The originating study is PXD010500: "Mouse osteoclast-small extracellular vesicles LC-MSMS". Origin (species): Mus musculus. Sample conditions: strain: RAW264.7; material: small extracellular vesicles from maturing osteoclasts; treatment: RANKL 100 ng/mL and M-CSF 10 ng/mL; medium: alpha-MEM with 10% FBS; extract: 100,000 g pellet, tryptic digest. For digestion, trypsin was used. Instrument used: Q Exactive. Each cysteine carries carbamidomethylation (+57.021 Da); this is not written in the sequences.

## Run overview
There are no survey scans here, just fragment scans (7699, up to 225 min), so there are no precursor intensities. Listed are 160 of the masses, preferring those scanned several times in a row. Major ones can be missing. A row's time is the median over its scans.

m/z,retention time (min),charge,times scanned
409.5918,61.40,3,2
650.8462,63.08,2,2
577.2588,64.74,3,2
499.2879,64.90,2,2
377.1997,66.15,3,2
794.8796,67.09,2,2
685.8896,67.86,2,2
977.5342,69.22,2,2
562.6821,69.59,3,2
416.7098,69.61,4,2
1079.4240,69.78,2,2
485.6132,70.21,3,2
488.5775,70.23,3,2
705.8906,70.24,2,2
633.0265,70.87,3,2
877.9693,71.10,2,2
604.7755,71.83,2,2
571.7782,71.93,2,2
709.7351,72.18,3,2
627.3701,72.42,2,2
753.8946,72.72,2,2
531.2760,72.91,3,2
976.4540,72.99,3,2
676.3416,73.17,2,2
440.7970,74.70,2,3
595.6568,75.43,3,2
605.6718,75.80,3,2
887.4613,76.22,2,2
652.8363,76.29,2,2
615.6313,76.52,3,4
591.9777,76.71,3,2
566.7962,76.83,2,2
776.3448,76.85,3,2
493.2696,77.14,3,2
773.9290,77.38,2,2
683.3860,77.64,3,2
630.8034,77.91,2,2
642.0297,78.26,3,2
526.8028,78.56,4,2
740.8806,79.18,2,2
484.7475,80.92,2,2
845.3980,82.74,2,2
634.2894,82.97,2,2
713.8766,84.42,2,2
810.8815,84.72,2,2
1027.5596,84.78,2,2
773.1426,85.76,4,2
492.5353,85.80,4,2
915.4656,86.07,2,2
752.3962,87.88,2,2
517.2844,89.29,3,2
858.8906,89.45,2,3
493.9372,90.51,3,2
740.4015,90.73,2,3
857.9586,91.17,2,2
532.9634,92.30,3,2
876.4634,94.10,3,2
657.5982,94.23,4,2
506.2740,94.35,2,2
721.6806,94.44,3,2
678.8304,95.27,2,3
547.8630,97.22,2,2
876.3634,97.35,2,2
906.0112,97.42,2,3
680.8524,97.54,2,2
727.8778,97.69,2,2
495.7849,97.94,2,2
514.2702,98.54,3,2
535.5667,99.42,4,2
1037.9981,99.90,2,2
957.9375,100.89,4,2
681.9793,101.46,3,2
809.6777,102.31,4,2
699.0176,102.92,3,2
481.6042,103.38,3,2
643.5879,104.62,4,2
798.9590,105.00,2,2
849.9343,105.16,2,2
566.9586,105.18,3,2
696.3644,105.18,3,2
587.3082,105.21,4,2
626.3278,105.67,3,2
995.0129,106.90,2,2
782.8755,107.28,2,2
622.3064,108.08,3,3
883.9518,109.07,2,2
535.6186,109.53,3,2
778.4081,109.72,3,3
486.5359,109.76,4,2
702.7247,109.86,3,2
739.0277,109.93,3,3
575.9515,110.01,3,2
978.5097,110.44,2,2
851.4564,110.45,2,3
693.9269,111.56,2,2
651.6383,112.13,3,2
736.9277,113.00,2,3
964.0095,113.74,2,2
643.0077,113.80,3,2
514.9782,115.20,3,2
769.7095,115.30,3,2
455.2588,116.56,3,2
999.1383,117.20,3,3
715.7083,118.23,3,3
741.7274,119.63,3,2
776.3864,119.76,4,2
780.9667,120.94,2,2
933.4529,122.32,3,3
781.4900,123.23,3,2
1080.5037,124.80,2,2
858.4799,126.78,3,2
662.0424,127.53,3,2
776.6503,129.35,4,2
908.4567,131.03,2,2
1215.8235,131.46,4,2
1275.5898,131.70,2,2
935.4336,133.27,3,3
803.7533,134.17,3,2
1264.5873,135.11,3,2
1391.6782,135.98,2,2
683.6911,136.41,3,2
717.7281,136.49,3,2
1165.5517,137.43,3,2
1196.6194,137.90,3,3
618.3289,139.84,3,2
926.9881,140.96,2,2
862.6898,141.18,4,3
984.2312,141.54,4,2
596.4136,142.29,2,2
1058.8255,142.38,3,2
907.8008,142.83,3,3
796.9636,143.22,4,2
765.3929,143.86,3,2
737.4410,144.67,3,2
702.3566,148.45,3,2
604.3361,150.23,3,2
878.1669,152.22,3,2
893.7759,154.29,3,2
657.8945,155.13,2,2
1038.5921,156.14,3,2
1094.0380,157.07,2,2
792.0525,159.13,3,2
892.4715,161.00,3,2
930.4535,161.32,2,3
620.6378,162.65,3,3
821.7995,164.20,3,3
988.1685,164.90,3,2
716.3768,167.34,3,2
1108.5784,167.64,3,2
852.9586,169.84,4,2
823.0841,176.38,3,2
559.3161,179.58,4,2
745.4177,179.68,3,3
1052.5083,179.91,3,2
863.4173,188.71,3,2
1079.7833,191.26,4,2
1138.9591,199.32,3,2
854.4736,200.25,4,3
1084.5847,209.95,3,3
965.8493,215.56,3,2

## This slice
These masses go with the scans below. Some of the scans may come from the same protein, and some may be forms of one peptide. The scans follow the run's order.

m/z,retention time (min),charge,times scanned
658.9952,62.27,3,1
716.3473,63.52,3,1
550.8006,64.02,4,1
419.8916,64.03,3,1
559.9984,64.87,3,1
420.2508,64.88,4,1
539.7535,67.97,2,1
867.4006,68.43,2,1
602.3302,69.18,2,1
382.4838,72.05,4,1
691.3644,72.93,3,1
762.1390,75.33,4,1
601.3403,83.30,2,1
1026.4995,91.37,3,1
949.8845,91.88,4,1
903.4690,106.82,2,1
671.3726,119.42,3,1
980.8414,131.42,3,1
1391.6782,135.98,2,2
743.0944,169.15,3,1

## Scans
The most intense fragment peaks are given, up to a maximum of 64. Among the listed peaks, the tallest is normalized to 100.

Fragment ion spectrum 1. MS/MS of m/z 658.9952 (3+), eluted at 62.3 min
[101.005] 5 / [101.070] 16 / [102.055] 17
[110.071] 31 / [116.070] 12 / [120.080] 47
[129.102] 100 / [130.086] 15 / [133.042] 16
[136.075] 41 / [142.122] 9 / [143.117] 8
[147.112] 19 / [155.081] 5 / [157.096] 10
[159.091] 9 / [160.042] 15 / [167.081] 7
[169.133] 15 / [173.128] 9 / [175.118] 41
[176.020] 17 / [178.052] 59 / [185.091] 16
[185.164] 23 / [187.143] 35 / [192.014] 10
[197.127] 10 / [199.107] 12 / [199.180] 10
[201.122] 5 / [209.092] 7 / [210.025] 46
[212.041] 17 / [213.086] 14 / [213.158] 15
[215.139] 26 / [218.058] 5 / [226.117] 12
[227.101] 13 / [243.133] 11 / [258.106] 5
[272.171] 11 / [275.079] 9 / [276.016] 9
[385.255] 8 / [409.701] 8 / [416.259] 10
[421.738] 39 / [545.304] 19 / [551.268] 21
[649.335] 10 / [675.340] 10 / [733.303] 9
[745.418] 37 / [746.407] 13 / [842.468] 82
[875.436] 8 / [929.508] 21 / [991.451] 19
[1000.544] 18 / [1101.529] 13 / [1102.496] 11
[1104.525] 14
Ranked matches:
- LKNCGCLEASPSLEQLR	very strong, 99%
Source protein: Arginine--tRNA ligase, cytoplasmic (Rars1, Q9D0I9)
Peak identities:
101.070	immonium Q
102.055	immonium E
133.042	immonium C(cam)
175.118	y1
416.259	y3
421.738	y7^2
545.304	y4
733.303	b6
745.418	y6
842.468	y7
929.508	y8
1000.544	y9

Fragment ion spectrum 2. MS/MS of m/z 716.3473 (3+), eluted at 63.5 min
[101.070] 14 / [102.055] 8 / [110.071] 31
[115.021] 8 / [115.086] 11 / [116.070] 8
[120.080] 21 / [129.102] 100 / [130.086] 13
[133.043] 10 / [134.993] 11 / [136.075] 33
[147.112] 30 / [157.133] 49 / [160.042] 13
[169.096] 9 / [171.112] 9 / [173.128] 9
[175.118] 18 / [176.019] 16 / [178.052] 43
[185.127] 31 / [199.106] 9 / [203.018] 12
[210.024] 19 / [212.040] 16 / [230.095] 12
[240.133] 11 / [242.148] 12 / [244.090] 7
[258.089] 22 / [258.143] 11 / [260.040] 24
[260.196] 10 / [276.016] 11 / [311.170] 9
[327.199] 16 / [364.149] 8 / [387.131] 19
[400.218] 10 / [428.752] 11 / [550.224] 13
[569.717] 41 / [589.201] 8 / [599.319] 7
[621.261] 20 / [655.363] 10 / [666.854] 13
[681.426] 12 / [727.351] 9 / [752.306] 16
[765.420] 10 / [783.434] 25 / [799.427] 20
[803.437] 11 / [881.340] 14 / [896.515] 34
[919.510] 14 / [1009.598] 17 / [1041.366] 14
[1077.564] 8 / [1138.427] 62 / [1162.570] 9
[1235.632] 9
Ranked matches:
- ALGSPTKQLLPCEMACNEK	very strong, 99%
Source protein: N-acetylneuraminate-9-phosphate synthase (Nans, Q99J77)
Peak identities:
101.070	immonium Q
102.055	immonium E
129.102	y1-H2O
130.086	y1-NH3
133.043	immonium C(cam)
147.112	y1
157.133	a2
185.127	b2
242.148	b3
258.143	y2-H2O
311.170	b4-H2O
327.199	internal-PTK
387.131	internal-PCE
550.224	y4
569.717	y9^2
621.261	y5
681.426	internal-PTKQLL
752.306	y6
765.420	b8-H2O
783.434	b8
881.340	y7
896.515	b9
1009.598	b10
1041.366	y8
1138.427	y9

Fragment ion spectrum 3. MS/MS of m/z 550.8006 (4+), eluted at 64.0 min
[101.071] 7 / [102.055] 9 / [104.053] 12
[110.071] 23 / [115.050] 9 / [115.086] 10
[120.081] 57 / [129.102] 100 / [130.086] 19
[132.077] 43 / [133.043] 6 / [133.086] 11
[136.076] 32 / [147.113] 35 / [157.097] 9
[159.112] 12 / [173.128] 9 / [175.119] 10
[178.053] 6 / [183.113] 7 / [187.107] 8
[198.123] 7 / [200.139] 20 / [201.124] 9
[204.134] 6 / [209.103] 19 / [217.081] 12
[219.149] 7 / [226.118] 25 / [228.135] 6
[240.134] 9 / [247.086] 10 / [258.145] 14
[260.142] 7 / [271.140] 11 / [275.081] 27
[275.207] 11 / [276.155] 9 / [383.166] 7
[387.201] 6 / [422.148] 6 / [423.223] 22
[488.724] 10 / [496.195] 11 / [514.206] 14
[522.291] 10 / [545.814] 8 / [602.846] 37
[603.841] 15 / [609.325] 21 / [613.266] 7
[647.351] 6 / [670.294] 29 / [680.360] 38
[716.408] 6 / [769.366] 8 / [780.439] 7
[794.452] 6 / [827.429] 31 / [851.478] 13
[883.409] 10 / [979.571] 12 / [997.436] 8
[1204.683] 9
Ranked matches:
- AHSSMVGVNLPQKAGGFLMKK	very strong, 99%
Source protein: Phosphoglycerate kinase 1 (Pgk1, P09411)
Peak identities:
101.071	immonium Q
104.053	immonium M
110.071	immonium H
120.081	immonium F
129.102	y1-H2O
130.086	y1-NH3
147.113	y1
209.103	b2
271.140	internal-GVN
275.207	y2
383.166	b4
496.195	b5-H2O
514.206	b5
602.846	y11^2
670.294	b7
716.408	y13^2
769.366	b8
780.439	y7
794.452	y15^2
851.478	y8
883.409	b9
979.571	y9
1204.683	y11

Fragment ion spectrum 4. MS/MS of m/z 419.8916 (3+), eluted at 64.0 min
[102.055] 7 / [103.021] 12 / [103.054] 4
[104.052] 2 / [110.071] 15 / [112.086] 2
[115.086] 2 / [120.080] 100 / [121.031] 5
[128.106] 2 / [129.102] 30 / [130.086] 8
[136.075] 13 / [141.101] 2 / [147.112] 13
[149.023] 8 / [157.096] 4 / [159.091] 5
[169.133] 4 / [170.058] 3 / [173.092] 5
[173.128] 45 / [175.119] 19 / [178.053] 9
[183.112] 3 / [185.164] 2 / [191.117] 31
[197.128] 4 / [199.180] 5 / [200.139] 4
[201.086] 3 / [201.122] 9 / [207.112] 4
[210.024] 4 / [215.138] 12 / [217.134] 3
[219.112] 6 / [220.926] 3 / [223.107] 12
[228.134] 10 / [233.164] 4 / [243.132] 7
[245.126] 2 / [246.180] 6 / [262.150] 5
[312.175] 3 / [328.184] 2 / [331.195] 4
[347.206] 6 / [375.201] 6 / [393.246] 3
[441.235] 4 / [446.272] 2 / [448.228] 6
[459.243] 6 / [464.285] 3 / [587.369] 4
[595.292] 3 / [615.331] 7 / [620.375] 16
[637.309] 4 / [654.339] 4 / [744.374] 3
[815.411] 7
Ranked matches:
- SILEAEGVFHR	very strong, 99%
Source protein: CD109 antigen (Cd109, Q8R422)
Peak identities:
102.055	immonium E
110.071	immonium H
112.086	immonium R-NH3
120.080	immonium F
173.128	a2
175.119	y1
183.112	b2-H2O
201.122	b2
312.175	y2
441.235	y3-H2O
459.243	y3
615.331	y5
744.374	y6
815.411	y7

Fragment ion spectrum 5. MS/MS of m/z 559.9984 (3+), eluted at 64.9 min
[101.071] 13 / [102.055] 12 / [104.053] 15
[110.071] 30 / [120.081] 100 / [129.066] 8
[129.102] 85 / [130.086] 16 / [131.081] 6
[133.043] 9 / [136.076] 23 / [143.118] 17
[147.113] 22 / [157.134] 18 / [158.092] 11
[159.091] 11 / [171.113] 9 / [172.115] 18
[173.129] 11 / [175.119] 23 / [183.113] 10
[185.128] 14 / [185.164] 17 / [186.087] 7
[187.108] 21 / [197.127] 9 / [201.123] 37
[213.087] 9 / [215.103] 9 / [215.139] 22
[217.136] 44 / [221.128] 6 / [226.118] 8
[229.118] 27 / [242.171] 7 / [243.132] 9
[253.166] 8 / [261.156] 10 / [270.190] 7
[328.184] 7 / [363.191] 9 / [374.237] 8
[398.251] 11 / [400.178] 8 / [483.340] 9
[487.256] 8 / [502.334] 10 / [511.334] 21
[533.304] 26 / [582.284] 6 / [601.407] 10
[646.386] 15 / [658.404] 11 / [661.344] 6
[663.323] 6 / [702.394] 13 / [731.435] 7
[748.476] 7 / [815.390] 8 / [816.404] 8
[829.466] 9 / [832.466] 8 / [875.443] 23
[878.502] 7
Ranked matches:
- LRQIFNGTFVKLNK	very strong, 99%
Source protein: Large ribosomal subunit protein uL30 (Rpl7, P14148)
Peak identities:
101.071	immonium Q
120.081	immonium F
129.102	y1-H2O
130.086	y1-NH3
131.081	y2^2
147.113	y1
253.166	b2-NH3
261.156	y2
270.190	b2
374.237	y3
398.251	b3
483.340	a4
502.334	y4
511.334	b4
601.407	y5
658.404	b5
731.435	y6-NH3
748.476	y6
829.466	b7

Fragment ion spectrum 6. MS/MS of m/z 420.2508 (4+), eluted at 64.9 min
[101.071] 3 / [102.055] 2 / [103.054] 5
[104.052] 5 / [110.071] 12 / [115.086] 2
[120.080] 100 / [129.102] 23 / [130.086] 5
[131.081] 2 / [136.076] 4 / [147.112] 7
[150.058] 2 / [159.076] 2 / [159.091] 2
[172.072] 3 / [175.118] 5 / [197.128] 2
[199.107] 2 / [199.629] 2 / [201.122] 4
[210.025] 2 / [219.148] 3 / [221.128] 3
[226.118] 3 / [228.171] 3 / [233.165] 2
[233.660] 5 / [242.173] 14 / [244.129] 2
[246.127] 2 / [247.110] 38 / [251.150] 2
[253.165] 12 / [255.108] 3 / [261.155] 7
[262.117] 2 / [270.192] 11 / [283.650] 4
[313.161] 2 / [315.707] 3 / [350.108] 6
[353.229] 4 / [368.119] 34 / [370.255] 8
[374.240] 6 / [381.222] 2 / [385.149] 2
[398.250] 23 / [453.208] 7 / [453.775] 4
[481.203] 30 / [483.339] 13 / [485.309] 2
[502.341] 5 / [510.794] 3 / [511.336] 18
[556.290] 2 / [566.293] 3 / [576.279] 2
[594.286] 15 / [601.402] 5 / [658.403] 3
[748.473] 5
The same neutral mass as scan 5, at another charge and at about the same time. The peaks in common include scan 5's b4, b5, y1, y2, y2^2, y3, y5 and y6.
Ranked matches:
- LRQIFNGTFVKLNK	very strong, 99%
Source protein: Large ribosomal subunit protein uL30 (Rpl7, P14148)
Peak identities:
101.071	immonium Q
120.080	immonium F
129.102	y1-H2O
130.086	y1-NH3
131.081	y2^2
147.112	y1
159.076	internal-GT
172.072	internal-NG
199.629	b3^2
228.171	internal-VK
244.129	y2-NH3
253.165	b2-NH3
261.155	y2
262.117	internal-FN
270.192	b2
370.255	a3
374.240	y3
381.222	b3-NH3
398.250	b3
453.775	y8^2
483.339	a4
485.309	y4-NH3
510.794	y9^2
511.336	b4
601.402	y5
658.403	b5
748.473	y6

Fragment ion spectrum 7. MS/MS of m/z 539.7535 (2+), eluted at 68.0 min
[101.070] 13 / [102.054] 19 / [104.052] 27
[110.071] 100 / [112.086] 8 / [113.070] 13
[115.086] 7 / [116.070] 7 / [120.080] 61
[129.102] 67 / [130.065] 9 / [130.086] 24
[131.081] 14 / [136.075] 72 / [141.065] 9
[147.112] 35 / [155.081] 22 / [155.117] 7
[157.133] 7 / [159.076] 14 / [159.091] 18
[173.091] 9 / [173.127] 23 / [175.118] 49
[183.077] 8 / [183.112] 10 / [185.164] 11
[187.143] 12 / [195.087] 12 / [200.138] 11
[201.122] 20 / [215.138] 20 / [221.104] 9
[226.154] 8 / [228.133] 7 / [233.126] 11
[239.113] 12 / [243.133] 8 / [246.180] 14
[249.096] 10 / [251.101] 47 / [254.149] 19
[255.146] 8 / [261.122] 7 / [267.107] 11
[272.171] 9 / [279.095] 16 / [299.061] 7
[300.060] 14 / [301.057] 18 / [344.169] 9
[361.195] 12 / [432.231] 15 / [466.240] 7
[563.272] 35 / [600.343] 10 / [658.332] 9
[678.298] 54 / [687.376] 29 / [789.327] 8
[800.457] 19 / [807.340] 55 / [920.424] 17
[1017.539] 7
Ranked matches:
- GTLEDMAWR	very strong, 99%
Source protein: Ferric-chelate reductase 1 (FRRS1, Q8K385)
Peak identities:
102.054	immonium E
104.052	immonium M
112.086	immonium R-NH3
131.081	a2
141.065	b2-H2O
159.076	b2
159.091	immonium W
175.118	y1
254.149	b3-H2O
344.169	y2-NH3
361.195	y2
432.231	y3
563.272	y4
678.298	y5
789.327	y6-H2O
807.340	y6
920.424	y7

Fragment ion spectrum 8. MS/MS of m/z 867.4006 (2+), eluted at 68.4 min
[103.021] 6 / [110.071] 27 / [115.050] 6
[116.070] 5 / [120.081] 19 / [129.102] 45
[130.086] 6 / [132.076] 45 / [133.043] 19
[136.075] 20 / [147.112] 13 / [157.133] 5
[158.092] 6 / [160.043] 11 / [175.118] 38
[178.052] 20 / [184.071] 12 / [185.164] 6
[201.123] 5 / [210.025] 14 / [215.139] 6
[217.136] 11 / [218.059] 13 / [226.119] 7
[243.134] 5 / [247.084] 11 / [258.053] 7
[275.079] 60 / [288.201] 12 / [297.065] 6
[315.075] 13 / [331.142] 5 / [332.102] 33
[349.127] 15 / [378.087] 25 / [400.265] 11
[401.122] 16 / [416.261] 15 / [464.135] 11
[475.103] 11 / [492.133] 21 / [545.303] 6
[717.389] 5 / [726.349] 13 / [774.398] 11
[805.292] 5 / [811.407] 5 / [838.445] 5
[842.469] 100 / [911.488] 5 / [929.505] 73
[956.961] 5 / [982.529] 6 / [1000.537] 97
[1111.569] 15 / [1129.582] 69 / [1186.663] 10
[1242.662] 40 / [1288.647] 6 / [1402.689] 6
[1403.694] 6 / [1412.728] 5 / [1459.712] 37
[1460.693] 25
Relative to scan 1, the neutral mass is about 241.18 Da lighter. The peaks in common include scan 1's y1, y3, y4, y7, y8 and y9. Shifted by that mass: scan 1's b6 to 492.133 (b4 here).
Ranked matches:
- NCGCLEASPSLEQLR	very strong, 99%
Source protein: Arginine--tRNA ligase, cytoplasmic (Rars1, Q9D0I9)
Peak identities:
133.043	immonium C(cam)
158.092	y1-NH3
175.118	y1
201.123	internal-SL
215.139	internal-LE-CO
218.059	internal-CG
243.134	internal-LE
247.084	a2
258.053	b2-NH3
275.079	b2
288.201	y2
315.075	b3-NH3
331.142	internal-GCL
332.102	b3
378.087	internal-CGC
416.261	y3
464.135	a4
475.103	b4-NH3
492.133	b4
545.303	y4
805.292	b7
842.469	y7
911.488	y8-H2O
929.505	y8
982.529	y9-H2O
1000.537	y9
1111.569	y10-H2O
1129.582	y10
1242.662	y11
1402.689	y12
1403.694	y12+i
1459.712	y13

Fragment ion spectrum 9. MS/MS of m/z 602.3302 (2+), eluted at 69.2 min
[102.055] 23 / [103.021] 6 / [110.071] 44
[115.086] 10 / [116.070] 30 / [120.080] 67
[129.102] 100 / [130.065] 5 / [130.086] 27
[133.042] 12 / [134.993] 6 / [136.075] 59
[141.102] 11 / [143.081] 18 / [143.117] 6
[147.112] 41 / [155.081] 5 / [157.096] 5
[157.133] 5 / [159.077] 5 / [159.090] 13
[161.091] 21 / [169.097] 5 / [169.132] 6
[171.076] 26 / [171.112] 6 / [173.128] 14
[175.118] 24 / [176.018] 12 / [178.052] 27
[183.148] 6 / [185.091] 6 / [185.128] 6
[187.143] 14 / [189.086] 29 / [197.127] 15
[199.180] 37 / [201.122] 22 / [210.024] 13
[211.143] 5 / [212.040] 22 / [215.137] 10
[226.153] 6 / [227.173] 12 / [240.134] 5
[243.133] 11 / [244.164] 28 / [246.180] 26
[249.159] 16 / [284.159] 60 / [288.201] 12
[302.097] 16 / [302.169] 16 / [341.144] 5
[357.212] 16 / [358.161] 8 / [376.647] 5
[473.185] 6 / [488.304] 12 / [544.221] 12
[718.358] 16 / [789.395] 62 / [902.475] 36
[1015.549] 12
Ranked matches:
- STLLADDLEVK	strong, 90%
Source protein: Protein EVI2B (Evi2b, Q8VD58)
Peak identities:
102.055	immonium E
129.102	y1-H2O
130.086	y1-NH3
147.112	y1
161.091	a2
171.076	b2-H2O
189.086	b2
246.180	y2
284.159	b3-H2O
302.097	internal-ADD
302.169	b3
357.212	y3-H2O
358.161	internal-DLE
473.185	internal-DDLE
488.304	y4
718.358	y6
789.395	y7
902.475	y8
1015.549	y9

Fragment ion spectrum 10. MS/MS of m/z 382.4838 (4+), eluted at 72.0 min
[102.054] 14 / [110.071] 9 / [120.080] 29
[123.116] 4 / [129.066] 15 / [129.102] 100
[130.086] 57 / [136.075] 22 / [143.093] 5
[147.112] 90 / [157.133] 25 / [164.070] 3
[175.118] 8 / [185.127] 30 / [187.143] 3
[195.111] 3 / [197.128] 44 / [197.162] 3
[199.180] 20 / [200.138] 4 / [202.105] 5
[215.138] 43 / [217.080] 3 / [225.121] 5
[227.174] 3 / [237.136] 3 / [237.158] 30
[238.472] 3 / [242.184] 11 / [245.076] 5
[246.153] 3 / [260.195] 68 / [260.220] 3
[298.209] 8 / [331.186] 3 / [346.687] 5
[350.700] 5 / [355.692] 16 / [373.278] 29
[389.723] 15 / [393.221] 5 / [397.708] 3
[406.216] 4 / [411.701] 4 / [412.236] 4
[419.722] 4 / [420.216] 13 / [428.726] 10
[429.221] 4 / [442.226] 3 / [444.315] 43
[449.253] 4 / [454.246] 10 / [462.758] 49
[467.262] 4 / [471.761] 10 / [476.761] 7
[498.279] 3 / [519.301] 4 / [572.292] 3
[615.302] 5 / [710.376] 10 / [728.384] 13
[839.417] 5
Ranked matches:
- TLGPEAKSLLSGLLK	strong, 90%
Source protein: RAC-alpha serine/threonine-protein kinase (Akt1, P31750)
Peak identities:
102.054	immonium E
129.102	y1-H2O
130.086	y1-NH3
147.112	y1
187.143	y3^2
197.128	b2-H2O
215.138	b2
242.184	y2-H2O
260.195	y2
373.278	y3
449.253	b9^2

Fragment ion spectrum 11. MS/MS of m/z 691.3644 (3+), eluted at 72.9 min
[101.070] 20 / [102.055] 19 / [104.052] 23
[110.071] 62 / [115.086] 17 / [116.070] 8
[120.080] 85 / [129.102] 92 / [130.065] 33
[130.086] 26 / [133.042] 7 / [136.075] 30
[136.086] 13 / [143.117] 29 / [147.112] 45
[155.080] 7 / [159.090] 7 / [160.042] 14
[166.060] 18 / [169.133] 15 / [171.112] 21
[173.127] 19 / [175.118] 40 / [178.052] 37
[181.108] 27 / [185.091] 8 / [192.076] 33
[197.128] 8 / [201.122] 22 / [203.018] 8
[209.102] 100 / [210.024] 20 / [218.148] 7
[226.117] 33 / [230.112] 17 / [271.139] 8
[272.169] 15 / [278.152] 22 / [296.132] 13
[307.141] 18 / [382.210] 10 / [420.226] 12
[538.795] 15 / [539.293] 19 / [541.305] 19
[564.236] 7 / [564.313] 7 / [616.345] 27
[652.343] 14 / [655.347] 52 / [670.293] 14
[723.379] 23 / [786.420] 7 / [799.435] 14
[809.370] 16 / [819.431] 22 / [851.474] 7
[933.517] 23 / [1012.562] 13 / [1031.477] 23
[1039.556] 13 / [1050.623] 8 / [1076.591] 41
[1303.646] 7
Against scan 3, the neutral mass is about 128.10 Da lighter. Shared peaks include scan 3's b2, b7 and y1. Moved by the same mass, divided by the ion's charge: that scan's y7 to 652.343 (y6 here), y8 to 723.379 (y7 here), y9 to 851.474 (y8 here), y11 to 1076.591 (y10 here), y11^2 to 538.795 (y10^2 here).
Ranked matches:
- AHSSMVGVNLPQKAGGFLMK	very strong, 99%
Source protein: Phosphoglycerate kinase 1 (Pgk1, P09411)
Peak identities:
101.070	immonium Q
104.052	immonium M
110.071	immonium H
120.080	immonium F
129.102	y1-H2O
130.086	y1-NH3
147.112	y1
181.108	a2
209.102	b2
271.139	internal-GVN
278.152	y2
296.132	b3
307.141	b6^2
538.795	y10^2
539.293	internal-PQKAGG
652.343	y6
670.293	b7
723.379	y7
851.474	y8
1076.591	y10

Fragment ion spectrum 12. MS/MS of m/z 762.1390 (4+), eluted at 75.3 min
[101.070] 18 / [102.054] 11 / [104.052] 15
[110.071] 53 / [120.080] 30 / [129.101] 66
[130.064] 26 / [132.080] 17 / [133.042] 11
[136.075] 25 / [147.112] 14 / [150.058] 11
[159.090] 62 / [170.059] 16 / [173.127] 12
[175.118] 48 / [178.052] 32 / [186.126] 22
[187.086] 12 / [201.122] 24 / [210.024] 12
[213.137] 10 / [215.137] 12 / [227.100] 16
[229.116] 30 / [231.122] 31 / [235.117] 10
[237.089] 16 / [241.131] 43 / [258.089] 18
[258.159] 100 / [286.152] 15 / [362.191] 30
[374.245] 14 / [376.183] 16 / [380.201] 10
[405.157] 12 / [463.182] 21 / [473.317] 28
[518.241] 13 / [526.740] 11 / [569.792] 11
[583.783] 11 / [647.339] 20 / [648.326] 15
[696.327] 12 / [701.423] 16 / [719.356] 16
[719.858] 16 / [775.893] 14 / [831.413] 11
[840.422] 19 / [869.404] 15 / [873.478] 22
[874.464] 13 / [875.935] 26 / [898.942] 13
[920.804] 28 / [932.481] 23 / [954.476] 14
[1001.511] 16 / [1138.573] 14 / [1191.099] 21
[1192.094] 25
Ranked matches:
- WVGGKHPCFIIAEIGQNHQGDIDVAKR	very strong, 99%
Source protein: N-acetylneuraminate-9-phosphate synthase (Nans, Q99J77)
Peak identities:
101.070	immonium Q
102.054	immonium E
110.071	immonium H
120.080	immonium F
133.042	immonium C(cam)
159.090	immonium W
175.118	y1
201.122	internal-DI-CO
229.116	internal-DI
235.117	internal-HP
258.089	internal-PC
258.159	a2
286.152	b2
374.245	y3
380.201	y10^3
405.157	internal-PCF
473.317	y4
518.241	internal-PCFI
526.740	b9-NH3^2
569.792	y10^2
647.339	b6-H2O
648.326	b6-NH3
701.423	y6
719.356	y13^2
719.858	y13^2+i
775.893	y14^2
831.413	y15-H2O^2
840.422	y15^2
873.478	y8
875.935	y16^2
920.804	y25^3
932.481	y17^2
954.476	b17^2
1138.573	y10
1191.099	y21^2

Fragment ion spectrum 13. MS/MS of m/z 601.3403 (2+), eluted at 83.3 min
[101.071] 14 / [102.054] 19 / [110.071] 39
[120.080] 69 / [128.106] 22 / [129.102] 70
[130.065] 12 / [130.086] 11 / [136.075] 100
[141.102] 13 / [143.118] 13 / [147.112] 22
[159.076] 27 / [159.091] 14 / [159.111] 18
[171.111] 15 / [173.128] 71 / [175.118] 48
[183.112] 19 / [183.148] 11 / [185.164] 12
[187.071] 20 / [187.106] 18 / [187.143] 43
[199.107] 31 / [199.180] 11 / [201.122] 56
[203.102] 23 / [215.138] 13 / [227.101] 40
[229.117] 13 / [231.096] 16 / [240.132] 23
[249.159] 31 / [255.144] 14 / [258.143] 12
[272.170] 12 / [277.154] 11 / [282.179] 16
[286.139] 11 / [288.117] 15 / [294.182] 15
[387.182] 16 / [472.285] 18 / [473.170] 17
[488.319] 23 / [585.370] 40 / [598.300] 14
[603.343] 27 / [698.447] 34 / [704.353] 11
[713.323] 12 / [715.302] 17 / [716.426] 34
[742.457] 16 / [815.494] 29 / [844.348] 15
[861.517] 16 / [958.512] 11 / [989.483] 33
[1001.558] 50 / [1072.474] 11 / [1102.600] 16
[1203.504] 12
Ranked matches:
- VTGEVLDILSR	very strong, 99%
Source protein: Flotillin-1 (Flot1, O08917)
Peak identities:
102.054	immonium E
173.128	a2
175.118	y1
183.112	b2-H2O
201.122	b2
240.132	b3-H2O
258.143	b3
286.139	internal-GEV
288.117	internal-TGE
387.182	b4
488.319	y4
603.343	y5
716.426	y6
815.494	y7
1001.558	y9
1102.600	y10

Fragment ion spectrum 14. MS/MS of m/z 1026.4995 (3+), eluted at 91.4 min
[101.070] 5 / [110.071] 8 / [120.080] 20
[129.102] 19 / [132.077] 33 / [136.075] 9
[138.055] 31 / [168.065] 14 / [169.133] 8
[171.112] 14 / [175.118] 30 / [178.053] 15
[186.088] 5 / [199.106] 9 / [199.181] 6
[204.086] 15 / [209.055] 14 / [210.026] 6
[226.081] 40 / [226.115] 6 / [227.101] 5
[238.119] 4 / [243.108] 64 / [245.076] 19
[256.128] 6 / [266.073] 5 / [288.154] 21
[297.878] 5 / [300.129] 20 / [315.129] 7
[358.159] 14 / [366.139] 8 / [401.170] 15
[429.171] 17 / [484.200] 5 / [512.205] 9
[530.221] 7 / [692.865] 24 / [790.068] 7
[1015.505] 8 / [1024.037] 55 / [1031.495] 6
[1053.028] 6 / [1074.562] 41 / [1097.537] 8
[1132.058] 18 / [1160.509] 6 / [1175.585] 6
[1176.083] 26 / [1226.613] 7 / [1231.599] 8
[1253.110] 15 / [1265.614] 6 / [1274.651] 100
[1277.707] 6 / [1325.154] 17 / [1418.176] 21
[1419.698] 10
Ranked matches:
- NQGETPTSDTPGTFFLPASLSANNTPTRR	strong, 90%
Source protein: Cell division cycle protein 23 homolog (Cdc23, Q8BGZ4)
Peak identities:
101.070	immonium Q
120.080	immonium F
171.112	internal-TP-CO
175.118	y1
186.088	internal-QG
199.106	internal-TP
226.081	b2-NH3
238.119	internal-TPG-H2O
243.108	b2
256.128	internal-TPG
288.154	internal-SLS
300.129	b3
315.129	internal-QGE
429.171	b4
512.205	b5-H2O
530.221	b5
692.865	y13^2
1024.037	y19^2
1074.562	y20^2
1132.058	y21^2
1175.585	y22^2
1265.614	y24-H2O^2
1274.651	y24^2
1325.154	y25^2
1418.176	y27^2

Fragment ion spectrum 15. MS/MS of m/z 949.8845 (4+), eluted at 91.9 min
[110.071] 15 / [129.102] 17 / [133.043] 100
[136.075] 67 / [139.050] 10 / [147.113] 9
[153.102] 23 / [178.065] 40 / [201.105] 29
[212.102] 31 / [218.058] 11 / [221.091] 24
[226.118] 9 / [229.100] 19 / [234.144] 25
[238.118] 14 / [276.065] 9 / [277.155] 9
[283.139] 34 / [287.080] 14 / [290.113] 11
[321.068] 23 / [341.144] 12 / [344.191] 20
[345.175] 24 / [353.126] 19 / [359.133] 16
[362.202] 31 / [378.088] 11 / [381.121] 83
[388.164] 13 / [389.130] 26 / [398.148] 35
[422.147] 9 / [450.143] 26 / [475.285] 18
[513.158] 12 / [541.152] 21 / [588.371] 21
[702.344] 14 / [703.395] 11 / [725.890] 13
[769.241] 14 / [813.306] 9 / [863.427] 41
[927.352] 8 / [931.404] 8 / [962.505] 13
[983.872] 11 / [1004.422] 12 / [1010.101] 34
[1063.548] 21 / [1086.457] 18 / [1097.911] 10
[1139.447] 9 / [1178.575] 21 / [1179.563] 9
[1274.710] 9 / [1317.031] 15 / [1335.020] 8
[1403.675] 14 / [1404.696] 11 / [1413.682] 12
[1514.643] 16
Ranked matches:
- YGCCPMPNAICCSDHLHCCPQDTVCDLIQSK	very strong, 99%
Source protein: Progranulin (Grn, P28798)
Peak identities:
110.071	immonium H
129.102	y1-H2O
133.043	immonium C(cam)
136.075	immonium Y
147.113	y1
201.105	internal-PM-CO
212.102	internal-PN
218.058	internal-GC
221.091	b2
226.118	internal-PQ
229.100	internal-PM
234.144	y2
276.065	internal-CD
283.139	internal-PNA
321.068	internal-CC
341.144	internal-PQD
344.191	y3-H2O
345.175	y3-NH3
353.126	a3
362.202	y3
378.088	internal-GCC
381.121	b3
389.130	internal-CPM
475.285	y4
513.158	a4
541.152	b4
588.371	y5
702.344	y12^2
703.395	y6
769.241	b6
863.427	y7
962.505	y8
1010.101	y25^3
1063.548	y9
1178.575	y10
1317.031	y21^2
1403.675	y12
1514.643	y25^2

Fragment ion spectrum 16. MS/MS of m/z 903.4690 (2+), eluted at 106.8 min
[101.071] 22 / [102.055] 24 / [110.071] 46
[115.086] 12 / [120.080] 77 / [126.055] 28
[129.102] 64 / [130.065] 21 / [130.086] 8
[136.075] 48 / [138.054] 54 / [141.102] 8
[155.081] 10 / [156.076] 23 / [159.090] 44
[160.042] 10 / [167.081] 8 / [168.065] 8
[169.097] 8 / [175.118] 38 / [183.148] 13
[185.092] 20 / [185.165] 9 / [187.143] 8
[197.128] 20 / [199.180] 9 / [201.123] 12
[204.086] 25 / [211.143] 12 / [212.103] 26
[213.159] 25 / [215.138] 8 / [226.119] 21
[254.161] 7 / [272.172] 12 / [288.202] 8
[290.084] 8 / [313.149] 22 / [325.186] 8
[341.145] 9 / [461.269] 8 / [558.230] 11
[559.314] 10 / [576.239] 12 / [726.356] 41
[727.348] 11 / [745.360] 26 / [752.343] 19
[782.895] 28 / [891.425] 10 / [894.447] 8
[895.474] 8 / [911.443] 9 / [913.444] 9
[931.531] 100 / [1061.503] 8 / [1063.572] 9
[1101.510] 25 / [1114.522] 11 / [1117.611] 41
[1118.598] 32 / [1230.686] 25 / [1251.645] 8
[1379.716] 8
Ranked matches:
- EANNFLWPFKLSSPR	strong, 90%
Source protein: Large ribosomal subunit protein uL30 (Rpl7, P14148)
Peak identities:
102.055	a1
120.080	immonium F
159.090	immonium W
175.118	y1
254.161	y2-H2O
272.172	y2
558.230	b5-H2O
559.314	y5
576.239	b5
931.531	y8
1101.510	b9-H2O
1117.611	y9
1230.686	y10

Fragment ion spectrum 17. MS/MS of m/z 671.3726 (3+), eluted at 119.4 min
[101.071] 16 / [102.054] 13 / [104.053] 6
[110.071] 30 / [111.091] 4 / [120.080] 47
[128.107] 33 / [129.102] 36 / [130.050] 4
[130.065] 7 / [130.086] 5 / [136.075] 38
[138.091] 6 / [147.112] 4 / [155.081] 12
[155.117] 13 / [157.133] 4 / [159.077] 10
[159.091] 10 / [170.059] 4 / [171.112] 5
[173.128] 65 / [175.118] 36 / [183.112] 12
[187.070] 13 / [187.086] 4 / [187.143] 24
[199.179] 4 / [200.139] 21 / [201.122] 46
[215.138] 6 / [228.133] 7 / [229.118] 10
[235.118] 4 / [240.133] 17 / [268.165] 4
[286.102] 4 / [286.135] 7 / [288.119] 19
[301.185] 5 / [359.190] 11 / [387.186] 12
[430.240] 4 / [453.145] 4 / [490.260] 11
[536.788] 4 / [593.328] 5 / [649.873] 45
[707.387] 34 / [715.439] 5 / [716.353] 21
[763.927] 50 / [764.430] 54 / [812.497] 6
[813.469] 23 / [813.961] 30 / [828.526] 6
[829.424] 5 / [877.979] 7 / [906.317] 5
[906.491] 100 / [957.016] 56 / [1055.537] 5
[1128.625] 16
Compared with scan 13, this peptide measures about 810.43 Da heavier. Shared peaks include that scan's b2, b4 and y1.
Ranked matches:
- VTGEVLDILSRLPESVER	very strong, 99%
Source protein: Flotillin-1 (Flot1, O08917)
Peak identities:
102.054	immonium E
159.077	internal-TG
173.128	a2
175.118	y1
183.112	b2-H2O
187.070	internal-GE
201.122	b2
229.118	internal-EV
240.133	b3-H2O
288.119	internal-TGE
359.190	a4
387.186	b4
490.260	y4
536.788	y9^2
593.328	y10^2
649.873	y11^2
707.387	y12^2
716.353	y6
763.927	y13^2
764.430	y13^2+i
813.469	y14^2
877.979	y15^2
906.491	y16^2
957.016	y17^2
1055.537	y9-NH3

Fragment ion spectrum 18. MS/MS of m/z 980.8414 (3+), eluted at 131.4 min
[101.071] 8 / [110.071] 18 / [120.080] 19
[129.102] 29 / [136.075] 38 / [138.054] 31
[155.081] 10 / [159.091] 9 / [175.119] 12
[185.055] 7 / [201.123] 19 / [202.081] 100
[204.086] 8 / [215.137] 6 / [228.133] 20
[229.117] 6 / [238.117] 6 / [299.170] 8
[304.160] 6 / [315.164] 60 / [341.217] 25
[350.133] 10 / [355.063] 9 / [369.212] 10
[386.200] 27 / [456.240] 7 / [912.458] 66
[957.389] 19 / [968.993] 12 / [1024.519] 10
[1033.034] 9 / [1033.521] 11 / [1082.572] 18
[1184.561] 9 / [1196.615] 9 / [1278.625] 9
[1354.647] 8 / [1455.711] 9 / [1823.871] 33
Ranked matches:
- SNLAYDIVQLPTGLTGIKVTYMEEER	very strong, 99%
Source protein: Heat shock 70 kDa protein 4 (Hspa4, Q61316)
Peak identities:
101.071	immonium Q
136.075	immonium Y
175.119	y1
185.055	b2-NH3
201.123	internal-VT
202.081	b2
215.137	internal-LT
228.133	internal-NL
229.117	internal-DI
299.170	internal-NLA
304.160	y2
315.164	b3
341.217	internal-IVQ
350.133	internal-AYD
369.212	internal-LPTG
386.200	b4
456.240	internal-DIVQ
912.458	y16^2
957.389	y7
968.993	y17^2
1024.519	y18-NH3^2
1033.034	y18^2
1082.572	y19^2
1184.561	y9
1196.615	y21^2
1354.647	y11
1455.711	y12

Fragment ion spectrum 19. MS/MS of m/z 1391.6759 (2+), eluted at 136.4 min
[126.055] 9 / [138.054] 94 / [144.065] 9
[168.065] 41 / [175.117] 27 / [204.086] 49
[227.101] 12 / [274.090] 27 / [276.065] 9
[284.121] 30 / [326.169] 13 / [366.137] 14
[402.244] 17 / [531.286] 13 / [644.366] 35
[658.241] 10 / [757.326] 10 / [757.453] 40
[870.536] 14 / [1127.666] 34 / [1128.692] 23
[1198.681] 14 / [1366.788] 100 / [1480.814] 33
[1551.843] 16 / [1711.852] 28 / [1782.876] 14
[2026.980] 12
Ranked matches:
- DCVGPEVENACANPAAGTVILLENLR	strong, 90%
Source protein: Phosphoglycerate kinase 1 (Pgk1, P09411)
Peak identities:
175.117	y1
227.101	internal-PE
276.065	b2
284.121	internal-GPE
326.169	internal-PEV
402.244	y3
531.286	y4
644.366	y5
658.241	b6
757.326	b7
757.453	y6
870.536	y7
1127.666	y10
1366.788	y13
1480.814	y14

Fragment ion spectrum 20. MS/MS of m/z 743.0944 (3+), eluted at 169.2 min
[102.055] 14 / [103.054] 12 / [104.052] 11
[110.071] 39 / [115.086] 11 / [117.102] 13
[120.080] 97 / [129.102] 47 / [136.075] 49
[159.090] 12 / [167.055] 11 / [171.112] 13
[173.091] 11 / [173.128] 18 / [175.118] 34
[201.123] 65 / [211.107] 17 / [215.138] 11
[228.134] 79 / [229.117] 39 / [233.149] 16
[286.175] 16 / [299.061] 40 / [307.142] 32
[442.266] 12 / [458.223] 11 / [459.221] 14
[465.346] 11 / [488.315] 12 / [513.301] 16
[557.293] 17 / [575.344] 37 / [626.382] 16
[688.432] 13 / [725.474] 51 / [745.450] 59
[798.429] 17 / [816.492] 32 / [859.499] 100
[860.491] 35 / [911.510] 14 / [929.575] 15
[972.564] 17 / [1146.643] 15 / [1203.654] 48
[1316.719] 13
Ranked matches:
- VQITAIGDILGSSINGLSSLIR	very strong, 99%
Source protein: CD109 antigen (Cd109, Q8R422)
Peak identities:
175.118	y1
211.107	b2-NH3
228.134	b2
286.175	internal-ITA
442.266	b4
488.315	y4
513.301	b5
575.344	y5
626.382	b6
688.432	y6
745.450	y7
798.429	b8
859.499	y8
911.510	b9
972.564	y9
1146.643	y11
1203.654	y12

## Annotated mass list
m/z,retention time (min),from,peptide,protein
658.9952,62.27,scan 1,LKNCGCLEASPSLEQLR,Rars1
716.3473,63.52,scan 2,ALGSPTKQLLPCEMACNEK,Nans
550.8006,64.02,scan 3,AHSSMVGVNLPQKAGGFLMKK,Pgk1
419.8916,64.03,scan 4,SILEAEGVFHR,Cd109
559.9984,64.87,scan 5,LRQIFNGTFVKLNK,Rpl7
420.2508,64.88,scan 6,LRQIFNGTFVKLNK,Rpl7
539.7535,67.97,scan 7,GTLEDMAWR,FRRS1
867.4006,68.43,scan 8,NCGCLEASPSLEQLR,Rars1
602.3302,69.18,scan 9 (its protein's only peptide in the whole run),STLLADDLEVK,Evi2b (rests on one peptide)
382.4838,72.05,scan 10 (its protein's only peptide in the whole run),TLGPEAKSLLSGLLK,Akt1 (rests on one peptide)
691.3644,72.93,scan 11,AHSSMVGVNLPQKAGGFLMK,Pgk1
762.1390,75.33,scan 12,WVGGKHPCFIIAEIGQNHQGDIDVAKR,Nans
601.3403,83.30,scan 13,VTGEVLDILSR,Flot1
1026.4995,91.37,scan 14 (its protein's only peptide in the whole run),NQGETPTSDTPGTFFLPASLSANNTPTRR,Cdc23 (rests on one peptide)
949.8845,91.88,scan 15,YGCCPMPNAICCSDHLHCCPQDTVCDLIQSK,Grn
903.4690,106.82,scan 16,EANNFLWPFKLSSPR,Rpl7
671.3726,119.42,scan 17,VTGEVLDILSRLPESVER,Flot1
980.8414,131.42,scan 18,SNLAYDIVQLPTGLTGIKVTYMEEER,Hspa4
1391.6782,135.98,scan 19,DCVGPEVENACANPAAGTVILLENLR,Pgk1
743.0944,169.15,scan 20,VQITAIGDILGSSINGLSSLIR,Cd109

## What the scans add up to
- Scans 1 and 8: 2 peptides of Arginine--tRNA ligase, cytoplasmic (Rars1, Q9D0I9). These scans cover residues 29-45 of its 660 residues.
- Scans 2 and 12: 2 peptides of N-acetylneuraminate-9-phosphate synthase (Nans, Q99J77). These scans cover residues 12-38 and 272-290 of its 359 residues.
- Scans 3, 11 and 19: 3 peptides of Phosphoglycerate kinase 1 (Pgk1, P09411). These scans cover residues 98-123 and 172-192 of its 417 residues.
- Scans 4 and 20: 2 peptides of CD109 antigen (Cd109, Q8R422). These scans cover residues 71-81 and 897-918 of its 1442 residues.
- Scans 5, 6 and 16: 2 peptides of Large ribosomal subunit protein uL30 (Rpl7, P14148). These scans cover residues 136-149 and 225-239 of its 270 residues.
- Scans 13 and 17: 2 peptides of Flotillin-1 (Flot1, O08917). These scans cover residues 393-410 of its 428 residues.